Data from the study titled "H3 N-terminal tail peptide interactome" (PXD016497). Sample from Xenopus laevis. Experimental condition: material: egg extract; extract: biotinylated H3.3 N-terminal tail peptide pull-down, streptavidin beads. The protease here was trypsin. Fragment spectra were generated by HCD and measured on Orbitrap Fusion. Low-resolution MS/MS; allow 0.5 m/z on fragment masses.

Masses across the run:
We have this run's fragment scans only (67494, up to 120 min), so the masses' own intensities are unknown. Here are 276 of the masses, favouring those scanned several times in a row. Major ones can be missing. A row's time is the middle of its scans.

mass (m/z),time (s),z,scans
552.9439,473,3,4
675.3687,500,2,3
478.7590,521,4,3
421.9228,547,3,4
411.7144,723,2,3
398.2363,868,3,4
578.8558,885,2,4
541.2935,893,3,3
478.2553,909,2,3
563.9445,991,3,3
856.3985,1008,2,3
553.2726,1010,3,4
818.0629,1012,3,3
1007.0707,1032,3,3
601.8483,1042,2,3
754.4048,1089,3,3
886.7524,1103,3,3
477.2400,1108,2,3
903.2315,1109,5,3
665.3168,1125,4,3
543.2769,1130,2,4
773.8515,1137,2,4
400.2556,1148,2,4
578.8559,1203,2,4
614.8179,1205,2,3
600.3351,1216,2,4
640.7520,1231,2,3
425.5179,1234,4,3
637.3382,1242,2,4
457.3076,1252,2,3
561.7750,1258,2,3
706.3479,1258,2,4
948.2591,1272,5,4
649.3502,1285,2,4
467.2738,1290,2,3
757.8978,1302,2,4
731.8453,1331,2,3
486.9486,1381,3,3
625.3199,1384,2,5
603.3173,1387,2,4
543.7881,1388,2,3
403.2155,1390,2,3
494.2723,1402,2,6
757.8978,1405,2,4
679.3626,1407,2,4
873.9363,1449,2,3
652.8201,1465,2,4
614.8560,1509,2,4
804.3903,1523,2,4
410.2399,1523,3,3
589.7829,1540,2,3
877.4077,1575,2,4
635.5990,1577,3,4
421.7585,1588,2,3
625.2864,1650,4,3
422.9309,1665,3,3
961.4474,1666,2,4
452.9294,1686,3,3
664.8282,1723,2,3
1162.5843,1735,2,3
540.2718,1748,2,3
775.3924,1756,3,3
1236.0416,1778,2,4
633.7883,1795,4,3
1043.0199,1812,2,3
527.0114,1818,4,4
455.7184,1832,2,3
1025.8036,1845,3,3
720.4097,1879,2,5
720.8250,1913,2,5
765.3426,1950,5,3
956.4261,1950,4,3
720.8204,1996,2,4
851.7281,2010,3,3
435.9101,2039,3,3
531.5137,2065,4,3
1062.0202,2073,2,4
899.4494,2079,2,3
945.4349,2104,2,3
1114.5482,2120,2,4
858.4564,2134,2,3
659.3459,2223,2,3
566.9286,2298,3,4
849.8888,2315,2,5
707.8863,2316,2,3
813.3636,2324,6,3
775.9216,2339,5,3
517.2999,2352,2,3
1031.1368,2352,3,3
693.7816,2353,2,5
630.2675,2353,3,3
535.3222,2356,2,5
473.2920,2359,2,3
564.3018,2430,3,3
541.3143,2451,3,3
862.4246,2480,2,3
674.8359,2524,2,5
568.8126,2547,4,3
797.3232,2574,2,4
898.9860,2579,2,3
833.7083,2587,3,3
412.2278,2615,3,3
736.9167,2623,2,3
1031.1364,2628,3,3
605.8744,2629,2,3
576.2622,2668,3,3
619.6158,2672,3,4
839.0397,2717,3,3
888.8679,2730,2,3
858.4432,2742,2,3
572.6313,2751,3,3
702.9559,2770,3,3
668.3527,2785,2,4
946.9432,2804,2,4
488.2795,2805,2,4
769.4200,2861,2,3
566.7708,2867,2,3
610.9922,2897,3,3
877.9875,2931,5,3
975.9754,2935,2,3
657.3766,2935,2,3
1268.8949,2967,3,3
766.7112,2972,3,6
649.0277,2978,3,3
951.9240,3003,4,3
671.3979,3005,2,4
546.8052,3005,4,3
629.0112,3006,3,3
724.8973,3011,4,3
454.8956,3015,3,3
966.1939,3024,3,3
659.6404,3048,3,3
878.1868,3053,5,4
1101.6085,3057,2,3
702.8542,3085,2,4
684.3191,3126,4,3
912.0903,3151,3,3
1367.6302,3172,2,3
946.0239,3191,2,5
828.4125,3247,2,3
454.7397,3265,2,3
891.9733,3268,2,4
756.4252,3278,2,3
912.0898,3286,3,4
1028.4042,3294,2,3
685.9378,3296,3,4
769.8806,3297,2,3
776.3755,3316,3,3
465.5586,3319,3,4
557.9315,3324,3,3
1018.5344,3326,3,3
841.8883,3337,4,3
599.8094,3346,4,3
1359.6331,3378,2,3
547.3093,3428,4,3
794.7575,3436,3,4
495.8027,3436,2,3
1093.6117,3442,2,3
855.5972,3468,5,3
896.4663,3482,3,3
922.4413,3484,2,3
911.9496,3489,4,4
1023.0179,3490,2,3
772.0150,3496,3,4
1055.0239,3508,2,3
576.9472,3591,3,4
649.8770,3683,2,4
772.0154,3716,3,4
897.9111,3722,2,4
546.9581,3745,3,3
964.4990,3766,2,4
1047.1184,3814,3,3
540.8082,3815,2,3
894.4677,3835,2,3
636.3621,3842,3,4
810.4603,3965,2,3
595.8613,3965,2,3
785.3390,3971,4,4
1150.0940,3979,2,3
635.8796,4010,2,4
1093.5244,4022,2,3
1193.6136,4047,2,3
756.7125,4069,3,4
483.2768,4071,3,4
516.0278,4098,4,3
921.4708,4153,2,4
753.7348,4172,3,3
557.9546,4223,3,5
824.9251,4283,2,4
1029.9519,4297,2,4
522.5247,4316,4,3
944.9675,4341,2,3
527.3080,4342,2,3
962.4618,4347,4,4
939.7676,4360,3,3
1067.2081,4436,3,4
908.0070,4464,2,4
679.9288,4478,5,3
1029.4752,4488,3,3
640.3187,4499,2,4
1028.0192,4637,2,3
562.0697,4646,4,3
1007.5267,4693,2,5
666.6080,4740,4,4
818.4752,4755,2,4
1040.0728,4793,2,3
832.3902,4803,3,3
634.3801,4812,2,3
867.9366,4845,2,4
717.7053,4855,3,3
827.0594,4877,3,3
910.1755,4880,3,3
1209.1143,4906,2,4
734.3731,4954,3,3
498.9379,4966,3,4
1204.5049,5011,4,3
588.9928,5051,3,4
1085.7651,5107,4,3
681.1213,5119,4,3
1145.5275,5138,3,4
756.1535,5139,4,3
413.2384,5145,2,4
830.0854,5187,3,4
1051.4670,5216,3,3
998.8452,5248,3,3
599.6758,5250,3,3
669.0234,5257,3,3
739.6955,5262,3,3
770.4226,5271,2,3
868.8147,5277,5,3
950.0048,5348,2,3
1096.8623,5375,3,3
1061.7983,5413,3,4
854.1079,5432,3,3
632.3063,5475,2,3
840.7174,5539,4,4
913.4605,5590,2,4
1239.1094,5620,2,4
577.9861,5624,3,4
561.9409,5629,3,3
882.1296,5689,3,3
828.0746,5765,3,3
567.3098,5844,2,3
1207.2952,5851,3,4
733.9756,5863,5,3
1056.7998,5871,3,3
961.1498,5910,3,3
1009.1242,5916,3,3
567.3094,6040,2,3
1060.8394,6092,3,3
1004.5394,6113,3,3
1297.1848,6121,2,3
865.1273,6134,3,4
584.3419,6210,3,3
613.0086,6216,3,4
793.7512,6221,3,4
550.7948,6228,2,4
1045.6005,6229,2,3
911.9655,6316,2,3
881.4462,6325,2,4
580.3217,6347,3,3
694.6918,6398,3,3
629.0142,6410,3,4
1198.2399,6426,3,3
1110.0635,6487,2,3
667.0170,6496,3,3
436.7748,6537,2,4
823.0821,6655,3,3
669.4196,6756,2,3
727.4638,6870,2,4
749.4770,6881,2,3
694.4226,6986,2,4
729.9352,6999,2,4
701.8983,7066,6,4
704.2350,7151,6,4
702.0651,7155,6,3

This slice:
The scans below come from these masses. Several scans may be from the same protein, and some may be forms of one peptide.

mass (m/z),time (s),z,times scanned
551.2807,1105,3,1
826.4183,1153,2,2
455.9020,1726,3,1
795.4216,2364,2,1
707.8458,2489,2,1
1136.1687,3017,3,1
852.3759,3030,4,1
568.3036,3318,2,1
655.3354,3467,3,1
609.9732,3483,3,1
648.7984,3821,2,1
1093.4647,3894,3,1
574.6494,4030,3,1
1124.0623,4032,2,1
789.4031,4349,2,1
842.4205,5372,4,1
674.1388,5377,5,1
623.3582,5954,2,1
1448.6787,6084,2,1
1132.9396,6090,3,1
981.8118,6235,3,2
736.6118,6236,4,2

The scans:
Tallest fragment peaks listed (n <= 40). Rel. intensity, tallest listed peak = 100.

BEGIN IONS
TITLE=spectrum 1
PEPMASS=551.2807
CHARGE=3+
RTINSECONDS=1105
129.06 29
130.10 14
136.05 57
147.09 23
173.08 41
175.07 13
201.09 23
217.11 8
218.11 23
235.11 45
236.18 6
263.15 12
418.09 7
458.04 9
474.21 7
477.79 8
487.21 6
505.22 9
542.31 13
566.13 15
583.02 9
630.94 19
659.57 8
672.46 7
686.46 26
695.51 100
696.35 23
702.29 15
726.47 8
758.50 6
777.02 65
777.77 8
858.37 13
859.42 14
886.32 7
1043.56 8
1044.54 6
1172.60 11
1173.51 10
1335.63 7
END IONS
Putative peptide: VYEELRASGAASAEAK
Posterior probability: 99%
From: ATP-binding cassette sub-family F member 1 (abcf1.L, Q66J73)
Interpreted peaks: 695.51 = y14++, 777.02 = y15++, 136.05 = imm Y, 235.11 = a2, 129.06 = y1-H2O, 686.46 = y14-H2O++ or y8-H2O, 147.09 = y1, 201.09 = y2-NH3, 218.11 = y2, 630.94 = y13++, 566.13 = y12++ or b11-NH3++, 263.15 = b2, 458.04 = y14-H2O+++, 505.22 = y5, 418.09 = y4, 487.21 = y5-H2O

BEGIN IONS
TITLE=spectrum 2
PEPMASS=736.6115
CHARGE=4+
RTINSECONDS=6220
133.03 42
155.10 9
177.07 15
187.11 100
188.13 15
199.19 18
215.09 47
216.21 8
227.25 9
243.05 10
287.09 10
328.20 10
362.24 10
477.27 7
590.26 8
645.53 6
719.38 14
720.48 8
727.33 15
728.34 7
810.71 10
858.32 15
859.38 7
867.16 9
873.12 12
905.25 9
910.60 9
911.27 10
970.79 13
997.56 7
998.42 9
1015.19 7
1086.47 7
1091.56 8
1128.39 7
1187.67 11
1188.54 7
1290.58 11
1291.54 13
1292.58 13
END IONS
Putative peptide: TLLIVSHDQGFLDDVCTDIMHLDSQK
Posterior probability: 99%
From: ATP-binding cassette sub-family F member 1 (abcf1.L, Q66J73)
Interpreted peaks: 187.11 = a2, 215.09 = b2, 858.32 = y7, 727.33 = y6, 1291.54 = b23++, 1290.58 = y11, 1187.67 = y10, 362.24 = y3, 328.20 = b3, 810.71 = y14++, 867.16 = y15++, 910.60 = y24+++, 590.26 = y5, 859.38 = y7 isotope, 728.34 = y6 isotope, 1188.54 = y10 isotope, 477.27 = y4, 1086.47 = y9

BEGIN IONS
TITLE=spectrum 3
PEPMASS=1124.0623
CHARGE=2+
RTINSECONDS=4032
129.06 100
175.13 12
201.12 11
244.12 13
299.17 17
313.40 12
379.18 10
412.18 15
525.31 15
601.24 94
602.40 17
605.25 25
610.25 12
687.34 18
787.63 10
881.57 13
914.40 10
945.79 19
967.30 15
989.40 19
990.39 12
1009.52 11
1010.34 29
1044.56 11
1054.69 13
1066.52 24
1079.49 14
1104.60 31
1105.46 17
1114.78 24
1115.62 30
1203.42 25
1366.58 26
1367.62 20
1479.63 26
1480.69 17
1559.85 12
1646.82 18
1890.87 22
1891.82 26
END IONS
Putative peptide: DLKPSNILYVDESGDPESIR
Posterior probability: 99%
From: Ribosomal protein S6 kinase 2 alpha (rps6ka, P10665) (or a close relative)
Interpreted peaks: 601.24 = y5, 1104.60 = y10, 1479.63 = y13, 1366.58 = y12, 1891.82 = y17 isotope, 1203.42 = y11, 1066.52 = y19++, 1114.78 = precursor-H2O++, 1890.87 = y17, 1367.62 = y12 isotope, 945.79 = y17++, 989.40 = y9, 1646.82 = b15, 1480.69 = y13 isotope, 1105.46 = y10 isotope, 881.57 = b8, 990.39 = y9 isotope, 175.13 = y1, 201.12 = a2, 1044.56 = b9

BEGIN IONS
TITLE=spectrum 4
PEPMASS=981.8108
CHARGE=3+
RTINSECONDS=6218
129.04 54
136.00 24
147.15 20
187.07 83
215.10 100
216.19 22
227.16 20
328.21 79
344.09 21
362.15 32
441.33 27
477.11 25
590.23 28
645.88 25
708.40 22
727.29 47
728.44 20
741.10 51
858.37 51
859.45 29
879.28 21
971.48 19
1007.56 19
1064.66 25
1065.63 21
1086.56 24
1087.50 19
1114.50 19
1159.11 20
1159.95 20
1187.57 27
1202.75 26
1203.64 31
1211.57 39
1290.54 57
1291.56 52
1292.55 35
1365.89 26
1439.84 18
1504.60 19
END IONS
The same neutral mass as scan 2, in a different charge state and at about the same time. Shared peaks include that scan's y3, y4, y5, y6, y7, y9, y10 and y11.
Putative peptide: TLLIVSHDQGFLDDVCTDIMHLDSQK
Posterior probability: 99%
From: ATP-binding cassette sub-family F member 1 (abcf1.L, Q66J73)
Interpreted peaks: 215.10 = b2, 187.07 = a2, 328.21 = b3, 1290.54 = y11, 129.04 = y1-H2O, 858.37 = y7, 727.29 = y6, 1211.57 = b11, 362.15 = y3, 859.45 = y7 isotope, 590.23 = y5, 1187.57 = y10, 441.33 = b4, 1202.75 = y21++, 1064.66 = b10, 645.88 = y11++, 477.11 = y4, 1086.56 = y9, 879.28 = b16++ or b8, 1065.63 = b10 isotope, 344.09 = y3-H2O, 728.44 = y6 isotope, 147.15 = y1, 1159.11 = y20++, 1007.56 = b9, 1504.60 = y13, 1087.50 = y9 isotope, 971.48 = y8, 1439.84 = b13

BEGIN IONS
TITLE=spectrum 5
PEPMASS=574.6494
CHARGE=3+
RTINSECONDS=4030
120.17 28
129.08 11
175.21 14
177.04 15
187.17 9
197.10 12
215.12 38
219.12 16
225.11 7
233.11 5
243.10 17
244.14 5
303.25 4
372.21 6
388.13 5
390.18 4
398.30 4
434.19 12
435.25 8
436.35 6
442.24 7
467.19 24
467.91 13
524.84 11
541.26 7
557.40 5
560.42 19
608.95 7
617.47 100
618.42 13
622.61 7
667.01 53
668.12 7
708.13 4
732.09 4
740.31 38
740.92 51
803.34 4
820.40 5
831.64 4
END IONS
Putative peptide: ELFVNADLYVVAGRR
Posterior probability: 99%
From: ATP-binding cassette sub-family F member 1 (abcf1.L, Q66J73)
Interpreted peaks: 617.47 = y11++, 667.01 = y12++, 740.31 = y13++, 215.12 = a2, 120.17 = imm F, 467.19 = y8++, 560.42 = y10++, 243.10 = b2, 175.21 = y1, 524.84 = y9++, 225.11 = b2-H2O, 442.24 = y4-NH3, 541.26 = y5-NH3, 372.21 = b3-H2O, 820.40 = y7, 388.13 = y3, 390.18 = b3

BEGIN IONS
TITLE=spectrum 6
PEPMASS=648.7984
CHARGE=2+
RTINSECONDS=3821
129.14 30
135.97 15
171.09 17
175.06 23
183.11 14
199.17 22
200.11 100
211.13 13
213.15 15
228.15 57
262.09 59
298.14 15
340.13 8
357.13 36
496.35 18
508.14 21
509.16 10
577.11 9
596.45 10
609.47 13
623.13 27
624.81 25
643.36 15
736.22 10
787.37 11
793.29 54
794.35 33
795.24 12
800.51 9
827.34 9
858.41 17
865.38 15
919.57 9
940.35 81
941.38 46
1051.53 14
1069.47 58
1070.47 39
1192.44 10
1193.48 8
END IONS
Putative peptide: NLEFGIDMDSR
Posterior probability: 99%
From: ATP-binding cassette sub-family F member 1 (abcf1.L, Q66J73)
Interpreted peaks: 200.11 = a2, 940.35 = y8, 262.09 = y2, 1069.47 = y9, 228.15 = b2, 793.29 = y7, 941.38 = y8 isotope, 1070.47 = y9 isotope, 357.13 = b3, 794.35 = y7 isotope, 623.13 = y5, 175.06 = y1, 508.14 = y4, 211.13 = b2-NH3, 736.22 = y6, 340.13 = b3-NH3

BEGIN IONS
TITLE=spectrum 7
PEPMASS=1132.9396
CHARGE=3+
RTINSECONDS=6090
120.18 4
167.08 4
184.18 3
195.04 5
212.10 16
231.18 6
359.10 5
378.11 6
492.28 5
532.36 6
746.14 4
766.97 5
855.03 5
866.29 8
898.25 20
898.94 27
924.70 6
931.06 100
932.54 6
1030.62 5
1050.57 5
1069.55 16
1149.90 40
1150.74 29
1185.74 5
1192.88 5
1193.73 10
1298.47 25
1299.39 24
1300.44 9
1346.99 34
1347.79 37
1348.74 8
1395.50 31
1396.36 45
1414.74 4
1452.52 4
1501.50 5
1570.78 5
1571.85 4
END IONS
Putative peptide: FTFPNPPPLSPPILGLHGVDFGYSGQKPLFR with an M+1 precursor
Posterior probability: 90%
From: ATP-binding cassette sub-family F member 1 (abcf1.L, Q66J73)
Interpreted peaks: 1149.90 = y21++, 1346.99 = y25++, 1395.50 = y26++, 1298.47 = y24++, 898.25 = b8 or y25+++, 532.36 = y4, 378.11 = b3-H2O, 932.54 = y8, 231.18 = b2-H2O, 766.97 = y21+++, 1570.78 = y14, 1414.74 = y12, 1571.85 = y14 isotope, 1452.52 = y27++

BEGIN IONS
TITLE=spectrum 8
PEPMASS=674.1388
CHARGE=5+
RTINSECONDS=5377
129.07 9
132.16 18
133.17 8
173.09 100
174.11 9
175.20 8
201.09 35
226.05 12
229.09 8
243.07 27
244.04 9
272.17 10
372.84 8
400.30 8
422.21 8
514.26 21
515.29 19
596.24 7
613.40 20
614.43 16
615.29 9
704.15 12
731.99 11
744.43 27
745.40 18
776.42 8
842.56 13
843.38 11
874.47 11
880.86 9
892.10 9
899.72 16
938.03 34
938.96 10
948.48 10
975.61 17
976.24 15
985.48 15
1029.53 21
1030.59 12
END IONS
Putative peptide: TVNQIDGDFDDYKREVLESLGEVMVNKPR
Posterior probability: 99%
From: ATP-binding cassette sub-family F member 1 (abcf1.L, Q66J73)
Interpreted peaks: 173.09 = a2, 201.09 = b2, 938.03 = y24+++, 744.43 = y6, 514.26 = y4, 1029.53 = y9, 613.40 = y5, 975.61 = y25+++, 899.72 = y23+++, 1030.59 = y9 isotope, 948.48 = b16++, 272.17 = y2, 422.21 = y7++ or b8++, 400.30 = y3, 372.84 = y6++, 596.24 = y5-NH3

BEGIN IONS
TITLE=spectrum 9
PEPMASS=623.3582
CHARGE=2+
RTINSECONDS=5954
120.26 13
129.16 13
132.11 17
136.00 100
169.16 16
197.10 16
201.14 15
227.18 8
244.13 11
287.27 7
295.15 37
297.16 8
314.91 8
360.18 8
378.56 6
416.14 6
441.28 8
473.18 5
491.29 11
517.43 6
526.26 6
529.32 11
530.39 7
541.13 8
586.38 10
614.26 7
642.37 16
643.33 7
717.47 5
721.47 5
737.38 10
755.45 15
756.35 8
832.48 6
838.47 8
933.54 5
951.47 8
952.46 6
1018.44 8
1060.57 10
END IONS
Putative peptide: LLTGQEIPVYL
Posterior probability: 99%
From: Amyloid-beta A4 precursor protein-binding family A member 3 (apba3.S, A0A1L8HMX8)
Interpreted peaks: 136.00 = imm Y, 295.15 = y2, 132.11 = y1, 642.37 = b6, 755.45 = b7, 491.29 = y4, 586.38 = y5-H2O, 737.38 = b7-H2O, 227.18 = b2, 756.35 = b7 isotope, 951.47 = b9, 643.33 = b6 isotope, 933.54 = b9-H2O

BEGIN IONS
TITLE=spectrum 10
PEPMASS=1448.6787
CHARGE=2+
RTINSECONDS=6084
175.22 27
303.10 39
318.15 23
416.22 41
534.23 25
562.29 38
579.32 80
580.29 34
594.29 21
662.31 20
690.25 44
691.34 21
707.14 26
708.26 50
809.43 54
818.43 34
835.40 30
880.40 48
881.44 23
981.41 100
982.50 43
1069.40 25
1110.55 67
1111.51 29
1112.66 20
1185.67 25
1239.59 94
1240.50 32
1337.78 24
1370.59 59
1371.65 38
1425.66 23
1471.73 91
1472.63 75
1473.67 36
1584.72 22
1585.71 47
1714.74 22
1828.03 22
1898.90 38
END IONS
Putative peptide: IGFFNQQYADQLTMEETATEYLQR
Posterior probability: 99%
From: ATP-binding cassette sub-family F member 1 (abcf1.L, Q66J73)
Interpreted peaks: 981.41 = y8 or b8-NH3, 1239.59 = y10, 1471.73 = y12, 579.32 = y4 or b5, 1472.63 = y12 isotope, 1110.55 = y9, 1370.59 = y11, 809.43 = y6, 708.26 = y5, 880.40 = y7, 690.25 = b6-NH3, 416.22 = y3, 303.10 = y2, 562.29 = b5-NH3, 1371.65 = y11 isotope, 1898.90 = y16, 818.43 = b7-NH3, 1240.50 = y10 isotope, 835.40 = b7, 1111.51 = y9 isotope, 175.22 = y1, 1069.40 = b9, 318.15 = b3, 881.44 = y7 isotope, 1425.66 = b12, 1584.72 = y13, 1828.03 = y15

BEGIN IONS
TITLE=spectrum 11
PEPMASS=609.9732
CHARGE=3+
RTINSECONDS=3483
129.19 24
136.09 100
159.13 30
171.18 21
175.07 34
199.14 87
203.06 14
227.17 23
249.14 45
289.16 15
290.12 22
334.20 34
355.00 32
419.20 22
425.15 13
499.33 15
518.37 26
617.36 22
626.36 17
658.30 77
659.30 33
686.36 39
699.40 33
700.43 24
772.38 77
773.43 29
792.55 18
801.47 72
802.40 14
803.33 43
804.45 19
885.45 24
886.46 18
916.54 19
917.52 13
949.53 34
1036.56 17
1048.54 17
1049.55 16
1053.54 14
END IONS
Putative peptide: LITETNCHLWVVEDR
Posterior probability: 99%
From: ATP-binding cassette sub-family F member 1 (abcf1.L, Q66J73)
Interpreted peaks: 199.14 = a2, 801.47 = y13++, 803.33 = y6, 686.36 = y11++, 175.07 = y1, 159.13 = imm W, 518.37 = y4 or y8-H2O++, 227.17 = b2, 617.36 = y5, 419.20 = y3, 290.12 = y2, 804.45 = y6 isotope, 916.54 = y7, 792.55 = y13-H2O++, 1036.56 = y8-NH3, 1053.54 = y8, 917.52 = y7 isotope

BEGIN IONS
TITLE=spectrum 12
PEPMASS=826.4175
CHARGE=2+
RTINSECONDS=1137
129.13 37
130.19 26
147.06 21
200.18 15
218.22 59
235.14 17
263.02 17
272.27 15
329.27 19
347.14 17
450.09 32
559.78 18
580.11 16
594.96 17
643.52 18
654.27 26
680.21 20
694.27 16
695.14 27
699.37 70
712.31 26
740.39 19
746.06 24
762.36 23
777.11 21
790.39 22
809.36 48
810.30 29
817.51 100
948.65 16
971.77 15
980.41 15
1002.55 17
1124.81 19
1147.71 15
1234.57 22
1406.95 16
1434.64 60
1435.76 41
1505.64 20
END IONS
Same neutral mass as scan 1, at another charge. Recurring here: scan 1's b2, y1, y2 and y15++.
Putative peptide: VYEELRASGAASAEAK
Posterior probability: 99%
From: ATP-binding cassette sub-family F member 1 (abcf1.L, Q66J73)
Interpreted peaks: 817.51 = precursor-H2O++, 1434.64 = b14, 218.22 = y2, 1435.76 = b14 isotope, 129.13 = y1-H2O, 762.36 = a6, 790.39 = b6, 1234.57 = b12, 147.06 = y1, 777.11 = y15++, 1505.64 = b15, 347.14 = y3, 263.02 = b2, 235.14 = a2, 200.18 = y2-H2O

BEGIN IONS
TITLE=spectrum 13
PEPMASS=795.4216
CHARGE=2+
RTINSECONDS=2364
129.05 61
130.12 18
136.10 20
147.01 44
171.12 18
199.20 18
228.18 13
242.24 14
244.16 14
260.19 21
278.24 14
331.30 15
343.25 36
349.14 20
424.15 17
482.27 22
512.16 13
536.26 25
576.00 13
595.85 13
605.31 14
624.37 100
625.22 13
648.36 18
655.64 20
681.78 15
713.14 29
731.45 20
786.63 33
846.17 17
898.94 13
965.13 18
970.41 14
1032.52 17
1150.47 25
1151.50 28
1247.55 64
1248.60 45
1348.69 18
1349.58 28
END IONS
Putative peptide: KITPPDANQLYAMK
Posterior probability: 99%
From: Ribosomal protein S6 kinase 2 alpha (rps6ka, P10665) (or a close relative)
Interpreted peaks: 624.37 = y11++, 1247.55 = y11, 129.05 = y1-H2O, 1248.60 = y11 isotope, 147.01 = y1, 343.25 = b3, 786.63 = precursor-H2O++, 1150.47 = y10, 260.19 = y2-H2O, 731.45 = y13++, 349.14 = y3, 136.10 = imm Y, 1348.69 = y12, 278.24 = y2, 242.24 = b2, 576.00 = y10++, 512.16 = y4

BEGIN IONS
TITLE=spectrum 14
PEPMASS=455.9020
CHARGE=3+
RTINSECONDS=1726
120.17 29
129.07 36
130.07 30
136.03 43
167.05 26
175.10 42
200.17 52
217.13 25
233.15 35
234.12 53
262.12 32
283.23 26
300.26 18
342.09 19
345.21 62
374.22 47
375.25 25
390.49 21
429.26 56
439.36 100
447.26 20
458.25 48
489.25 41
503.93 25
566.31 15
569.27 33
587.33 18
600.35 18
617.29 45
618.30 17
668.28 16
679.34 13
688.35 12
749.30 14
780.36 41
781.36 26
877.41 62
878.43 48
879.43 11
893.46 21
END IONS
Putative peptide: NFNLPYQDARK
Posterior probability: 99%
From: ATP-binding cassette sub-family F member 1 (abcf1.L, Q66J73)
Interpreted peaks: 439.36 = y7++ or b7++, 877.41 = y7 or b7, 234.12 = a2, 374.22 = y3, 617.29 = y5, 136.03 = imm Y, 780.36 = y6, 489.25 = y4 or b4, 129.07 = y1-H2O, 262.12 = b2, 120.17 = imm F, 781.36 = y6 isotope, 390.49 = y6++, 300.26 = y5-H2O++, 618.30 = y5 isotope, 749.30 = b6

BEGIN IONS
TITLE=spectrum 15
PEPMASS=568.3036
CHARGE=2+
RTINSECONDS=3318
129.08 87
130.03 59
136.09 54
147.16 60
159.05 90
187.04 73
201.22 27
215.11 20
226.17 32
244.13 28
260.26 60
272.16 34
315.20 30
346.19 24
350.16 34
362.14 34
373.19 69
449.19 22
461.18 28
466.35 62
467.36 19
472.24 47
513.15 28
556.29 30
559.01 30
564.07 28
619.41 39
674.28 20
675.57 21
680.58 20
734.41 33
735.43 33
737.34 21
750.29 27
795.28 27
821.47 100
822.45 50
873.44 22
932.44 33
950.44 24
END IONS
Putative peptide: ADQSDFVLLK
Posterior probability: 99%
From: Ribosomal protein S6 kinase 2 alpha (rps6ka, P10665)
Interpreted peaks: 821.47 = y7, 159.05 = a2, 129.08 = y1-H2O, 187.04 = b2, 373.19 = y3, 147.16 = y1, 260.26 = y2, 822.45 = y7 isotope, 472.24 = y4, 619.41 = y5, 734.41 = y6, 315.20 = b3, 559.01 = precursor-H2O++

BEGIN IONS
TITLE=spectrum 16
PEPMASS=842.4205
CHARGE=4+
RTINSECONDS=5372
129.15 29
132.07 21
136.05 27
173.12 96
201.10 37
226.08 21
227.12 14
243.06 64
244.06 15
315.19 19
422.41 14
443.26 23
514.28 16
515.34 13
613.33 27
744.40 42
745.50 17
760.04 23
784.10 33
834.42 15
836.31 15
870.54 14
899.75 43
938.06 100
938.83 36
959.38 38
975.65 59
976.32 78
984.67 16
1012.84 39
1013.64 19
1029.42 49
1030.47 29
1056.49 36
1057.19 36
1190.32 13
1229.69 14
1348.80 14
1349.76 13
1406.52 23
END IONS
Same neutral mass as scan 8, in a different charge state and at about the same time. Shared peaks include scan 8's b2, y4, y5, y6, y9, y23+++, y24+++ and y25+++.
Putative peptide: TVNQIDGDFDDYKREVLESLGEVMVNKPR
Posterior probability: 90%
From: ATP-binding cassette sub-family F member 1 (abcf1.L, Q66J73)
Interpreted peaks: 938.06 = y24+++, 173.12 = a2, 975.65 = y25+++, 1029.42 = y9, 899.75 = y23+++, 744.40 = y6, 201.10 = b2, 1056.49 = y27+++, 1030.47 = y9 isotope, 613.33 = y5, 136.05 = imm Y, 1406.52 = y24++, 443.26 = b4, 315.19 = b3, 745.50 = y6 isotope, 514.28 = y4, 834.42 = b14++, 422.41 = y7++ or b8++, 1229.69 = y11, 1348.80 = y23++

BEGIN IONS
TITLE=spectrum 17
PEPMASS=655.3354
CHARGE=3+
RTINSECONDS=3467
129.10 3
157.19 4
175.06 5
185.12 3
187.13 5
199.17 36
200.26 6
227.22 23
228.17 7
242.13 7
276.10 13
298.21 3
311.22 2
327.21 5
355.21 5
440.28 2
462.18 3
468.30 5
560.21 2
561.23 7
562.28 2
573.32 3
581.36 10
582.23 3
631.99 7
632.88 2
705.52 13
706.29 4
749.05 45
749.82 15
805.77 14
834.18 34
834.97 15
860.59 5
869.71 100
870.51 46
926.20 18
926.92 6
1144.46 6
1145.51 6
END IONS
Putative peptide: ILAGLSFTPEMQDRETR
Posterior probability: 99%
From: ATP-binding cassette sub-family F member 1 (abcf1.L, Q66J73)
Interpreted peaks: 869.71 = y15++, 749.05 = y12++, 199.17 = a2, 834.18 = y14++, 227.22 = b2, 926.20 = y16++, 805.77 = y13++, 705.52 = y11++, 276.10 = y2, 581.36 = y9++, 631.99 = y10++, 561.23 = y4, 1144.46 = y9-NH3, 468.30 = b5, 175.06 = y1, 327.21 = a4, 355.21 = b4, 298.21 = b3, 562.28 = y4 isotope, 440.28 = a5

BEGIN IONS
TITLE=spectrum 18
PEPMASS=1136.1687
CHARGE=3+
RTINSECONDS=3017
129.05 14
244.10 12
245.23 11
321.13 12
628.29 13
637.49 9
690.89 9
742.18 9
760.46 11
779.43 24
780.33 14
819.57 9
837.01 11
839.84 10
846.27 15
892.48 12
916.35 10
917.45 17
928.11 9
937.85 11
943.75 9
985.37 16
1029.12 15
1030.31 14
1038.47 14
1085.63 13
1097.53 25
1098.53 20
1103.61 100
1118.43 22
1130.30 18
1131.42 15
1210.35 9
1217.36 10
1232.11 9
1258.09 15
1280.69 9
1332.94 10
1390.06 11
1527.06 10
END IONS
Putative peptide: KQGTNVFAALGEDQS[+79.9663]DEEEEEQISNKESSK
Posterior probability: 70%
From: ATP-binding cassette sub-family F member 1 (abcf1.L, Q66J73), if the peptide is right
Interpreted peaks: 1103.61 = precursor-H3PO4+++, 779.43 = y7, 1130.30 = precursor-H2O+++, 917.45 = b9, 846.27 = b8, 1258.09 = b22++, 129.05 = y1-H2O or b2++, 1038.47 = y17++, 780.33 = y7 isotope, 628.29 = b6, 321.13 = y3, 892.48 = y8, 1390.06 = y24++, 1232.11 = y22-H3PO4++

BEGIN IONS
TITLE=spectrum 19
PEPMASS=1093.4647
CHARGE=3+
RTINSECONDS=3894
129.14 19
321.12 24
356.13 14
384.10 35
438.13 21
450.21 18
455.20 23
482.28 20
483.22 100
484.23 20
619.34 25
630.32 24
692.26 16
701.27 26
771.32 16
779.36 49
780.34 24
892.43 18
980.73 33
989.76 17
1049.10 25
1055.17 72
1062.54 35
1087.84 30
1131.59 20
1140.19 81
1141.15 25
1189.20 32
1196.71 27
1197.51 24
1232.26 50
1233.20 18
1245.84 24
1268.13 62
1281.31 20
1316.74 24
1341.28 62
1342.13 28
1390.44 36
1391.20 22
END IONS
Putative peptide: QGTNVFAALGEDQS[+79.9663]DEEEEEQISNKESSK
Posterior probability: 50%
From: ATP-binding cassette sub-family F member 1 (abcf1.L, Q66J73), if the peptide is right
Interpreted peaks: 483.22 = b5-NH3, 1140.19 = y20-H3PO4++, 1341.28 = y24-H3PO4++, 1232.26 = y22-H3PO4++, 779.36 = y7, 1390.44 = y24++, 384.10 = b4-NH3, 1189.20 = y20++, 1087.84 = precursor-H2O+++, 1196.71 = y21-H3PO4++, 701.27 = b7-NH3 or b14-H3PO4++, 619.34 = a6, 321.12 = y3, 1245.84 = y21++, 780.34 = y7 isotope, 1316.74 = y23++, 630.32 = b6-NH3, 1281.31 = y22++, 1131.59 = y10-H2O, 482.28 = b5-H2O, 484.23 = b5-NH3 isotope, 129.14 = y1-H2O, 892.43 = y8, 450.21 = y4, 989.76 = y17-H3PO4++, 771.32 = b8-H2O, 692.26 = y6

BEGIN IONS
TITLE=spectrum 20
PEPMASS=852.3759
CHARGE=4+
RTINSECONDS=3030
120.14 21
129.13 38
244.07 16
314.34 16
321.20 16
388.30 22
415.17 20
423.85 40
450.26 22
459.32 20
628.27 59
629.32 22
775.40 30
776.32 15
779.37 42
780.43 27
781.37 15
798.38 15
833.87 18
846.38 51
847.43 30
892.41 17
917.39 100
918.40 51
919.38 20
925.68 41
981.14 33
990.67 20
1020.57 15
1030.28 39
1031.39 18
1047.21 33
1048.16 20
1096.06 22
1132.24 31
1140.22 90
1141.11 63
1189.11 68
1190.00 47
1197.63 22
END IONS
Putative peptide: KQGTNVFAALGEDQS[+79.9663]DEEEEEQISNKESSK
Posterior probability: 90%
From: ATP-binding cassette sub-family F member 1 (abcf1.L, Q66J73)
Interpreted peaks: 917.39 = b9, 1140.22 = y20-H3PO4++, 1189.11 = y20++, 628.27 = b6, 846.38 = b8, 918.40 = b9 isotope, 779.37 = y7, 423.85 = b8++, 129.13 = b2++ or y1-H2O, 847.43 = b8 isotope, 775.40 = b7, 780.43 = y7 isotope, 1096.06 = y18++, 629.32 = b6 isotope, 388.30 = b7++, 450.26 = y4, 415.17 = b4, 459.32 = b9++, 892.41 = y8, 321.20 = y3, 1020.57 = y9, 776.32 = b7 isotope

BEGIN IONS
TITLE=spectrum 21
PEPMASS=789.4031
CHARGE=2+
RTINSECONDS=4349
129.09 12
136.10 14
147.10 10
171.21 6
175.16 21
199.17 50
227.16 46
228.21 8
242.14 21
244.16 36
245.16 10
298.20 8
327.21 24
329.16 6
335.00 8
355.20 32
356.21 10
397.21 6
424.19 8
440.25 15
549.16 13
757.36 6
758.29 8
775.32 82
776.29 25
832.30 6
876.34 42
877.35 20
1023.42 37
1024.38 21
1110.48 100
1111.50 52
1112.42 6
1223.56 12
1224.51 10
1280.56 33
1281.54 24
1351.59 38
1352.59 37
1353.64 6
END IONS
Compared with scan 17, this peptide measures about 386.19 Da lighter. Recurring here: scan 17's b2, b3, b4 and y1.
Putative peptide: ILAGLSFTPEMQDR
Posterior probability: 99%
From: ATP-binding cassette sub-family F member 1 (abcf1.L, Q66J73)
Interpreted peaks: 1110.48 = y9, 775.32 = y6, 1111.50 = y9 isotope, 199.17 = a2, 227.16 = b2, 876.34 = y7, 1351.59 = y12, 1023.42 = y8, 1352.59 = y12 isotope, 1280.56 = y11, 355.20 = b4, 776.29 = y6 isotope, 1281.54 = y11 isotope, 327.21 = a4, 1024.38 = y8 isotope, 175.16 = y1, 877.35 = y7 isotope, 440.25 = a5, 549.16 = y4, 1223.56 = y10, 1224.51 = y10 isotope, 356.21 = b4 isotope, 298.20 = b3, 758.29 = y6-NH3, 757.36 = y6-H2O

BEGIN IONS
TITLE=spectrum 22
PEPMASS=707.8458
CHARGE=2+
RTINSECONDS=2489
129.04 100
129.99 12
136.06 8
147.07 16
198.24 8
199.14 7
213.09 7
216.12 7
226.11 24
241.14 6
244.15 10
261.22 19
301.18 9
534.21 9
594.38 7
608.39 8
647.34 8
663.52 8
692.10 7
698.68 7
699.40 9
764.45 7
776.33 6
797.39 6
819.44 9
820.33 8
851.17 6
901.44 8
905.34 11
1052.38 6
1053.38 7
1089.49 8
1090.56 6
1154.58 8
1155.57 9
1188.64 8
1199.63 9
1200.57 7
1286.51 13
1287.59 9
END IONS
Putative peptide: KSFFEELSADNK
Posterior probability: 99%
From: ATP-binding cassette sub-family F member 1 (abcf1.L, Q66J73)
Interpreted peaks: 129.04 = y1-H2O, 261.22 = y2, 147.07 = y1, 1286.51 = y11, 905.34 = y8, 244.15 = y2-NH3, 1199.63 = y10, 1287.59 = y11 isotope, 534.21 = y5, 1154.58 = b10, 198.24 = b2-H2O, 647.34 = y6, 1200.57 = y10 isotope, 216.12 = b2, 698.68 = precursor-H2O++, 1052.38 = y9, 776.33 = y7

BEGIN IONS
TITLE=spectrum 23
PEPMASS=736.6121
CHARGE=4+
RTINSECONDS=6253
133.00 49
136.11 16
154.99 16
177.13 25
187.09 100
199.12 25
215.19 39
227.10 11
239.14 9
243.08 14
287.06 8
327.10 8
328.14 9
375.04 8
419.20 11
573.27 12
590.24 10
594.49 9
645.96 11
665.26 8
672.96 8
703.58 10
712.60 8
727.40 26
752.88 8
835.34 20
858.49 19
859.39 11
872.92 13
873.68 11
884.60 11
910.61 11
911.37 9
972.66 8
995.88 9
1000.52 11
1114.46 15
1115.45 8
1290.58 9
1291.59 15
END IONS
The same precursor as scan 2. The peaks in common include scan 2's b2, b3, b23++, y5, y6, y7, y11 and y24+++.
Putative peptide: TLLIVSHDQGFLDDVCTDIMHLDSQK
Posterior probability: 90%
From: ATP-binding cassette sub-family F member 1 (abcf1.L, Q66J73)
Interpreted peaks: 187.09 = a2, 215.19 = b2, 727.40 = y6, 835.34 = y22+++, 858.49 = y7, 1291.59 = b23++, 872.92 = y23+++, 573.27 = y5-NH3, 859.39 = y7 isotope, 645.96 = y11++, 910.61 = y24+++, 590.24 = y5, 328.14 = b3, 594.49 = y10++, 1290.58 = y11, 239.14 = y4++, 752.88 = y13++

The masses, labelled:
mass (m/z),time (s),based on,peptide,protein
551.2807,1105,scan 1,VYEELRASGAASAEAK,abcf1.L
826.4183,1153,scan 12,VYEELRASGAASAEAK,abcf1.L
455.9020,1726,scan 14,NFNLPYQDARK,abcf1.L
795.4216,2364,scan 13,KITPPDANQLYAMK,rps6ka (or a close relative)
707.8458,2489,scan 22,KSFFEELSADNK,abcf1.L
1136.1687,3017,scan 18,KQGTNVFAALGEDQS[+79.9663]DEEEEEQISNKESSK (uncertain),"abcf1.L, if the peptide is right"
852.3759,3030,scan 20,KQGTNVFAALGEDQS[+79.9663]DEEEEEQISNKESSK,abcf1.L
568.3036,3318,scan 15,ADQSDFVLLK,rps6ka
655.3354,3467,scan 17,ILAGLSFTPEMQDRETR,abcf1.L
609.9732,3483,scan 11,LITETNCHLWVVEDR,abcf1.L
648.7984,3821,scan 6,NLEFGIDMDSR,abcf1.L
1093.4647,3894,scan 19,QGTNVFAALGEDQS[+79.9663]DEEEEEQISNKESSK (uncertain),"abcf1.L, if the peptide is right"
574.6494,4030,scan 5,ELFVNADLYVVAGRR,abcf1.L
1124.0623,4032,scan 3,DLKPSNILYVDESGDPESIR,rps6ka (or a close relative)
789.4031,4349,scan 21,ILAGLSFTPEMQDR,abcf1.L
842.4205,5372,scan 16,TVNQIDGDFDDYKREVLESLGEVMVNKPR,abcf1.L
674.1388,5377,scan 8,TVNQIDGDFDDYKREVLESLGEVMVNKPR,abcf1.L
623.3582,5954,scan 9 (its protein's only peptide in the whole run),LLTGQEIPVYL,apba3.S (rests on one peptide)
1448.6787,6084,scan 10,IGFFNQQYADQLTMEETATEYLQR,abcf1.L
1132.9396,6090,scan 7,FTFPNPPPLSPPILGLHGVDFGYSGQKPLFR with an M+1 precursor,abcf1.L
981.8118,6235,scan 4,TLLIVSHDQGFLDDVCTDIMHLDSQK,abcf1.L
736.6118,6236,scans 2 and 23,TLLIVSHDQGFLDDVCTDIMHLDSQK,abcf1.L

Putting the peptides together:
- Scans 1, 2, 4, 5, 6, 7, 8, 10, 11, 12, 14, 16, 17, 20, 21, 22 and 23: 13 peptides of ATP-binding cassette sub-family F member 1 (abcf1.L, Q66J73). These scans cover residues 36-47, 120-149, 358-372, 456-471, 475-491, 541-566, 653-694, 731-765 and 842-885 of its 888 residues. Scans 18 and 19 may belong here too.
- Scans 3, 13 and 15: 3 peptides of Ribosomal protein S6 kinase 2 alpha (rps6ka, P10665). These scans cover residues 57-66, 81-94 and 533-552 of its 733 residues. 2 of the peptides could also come from a close relative.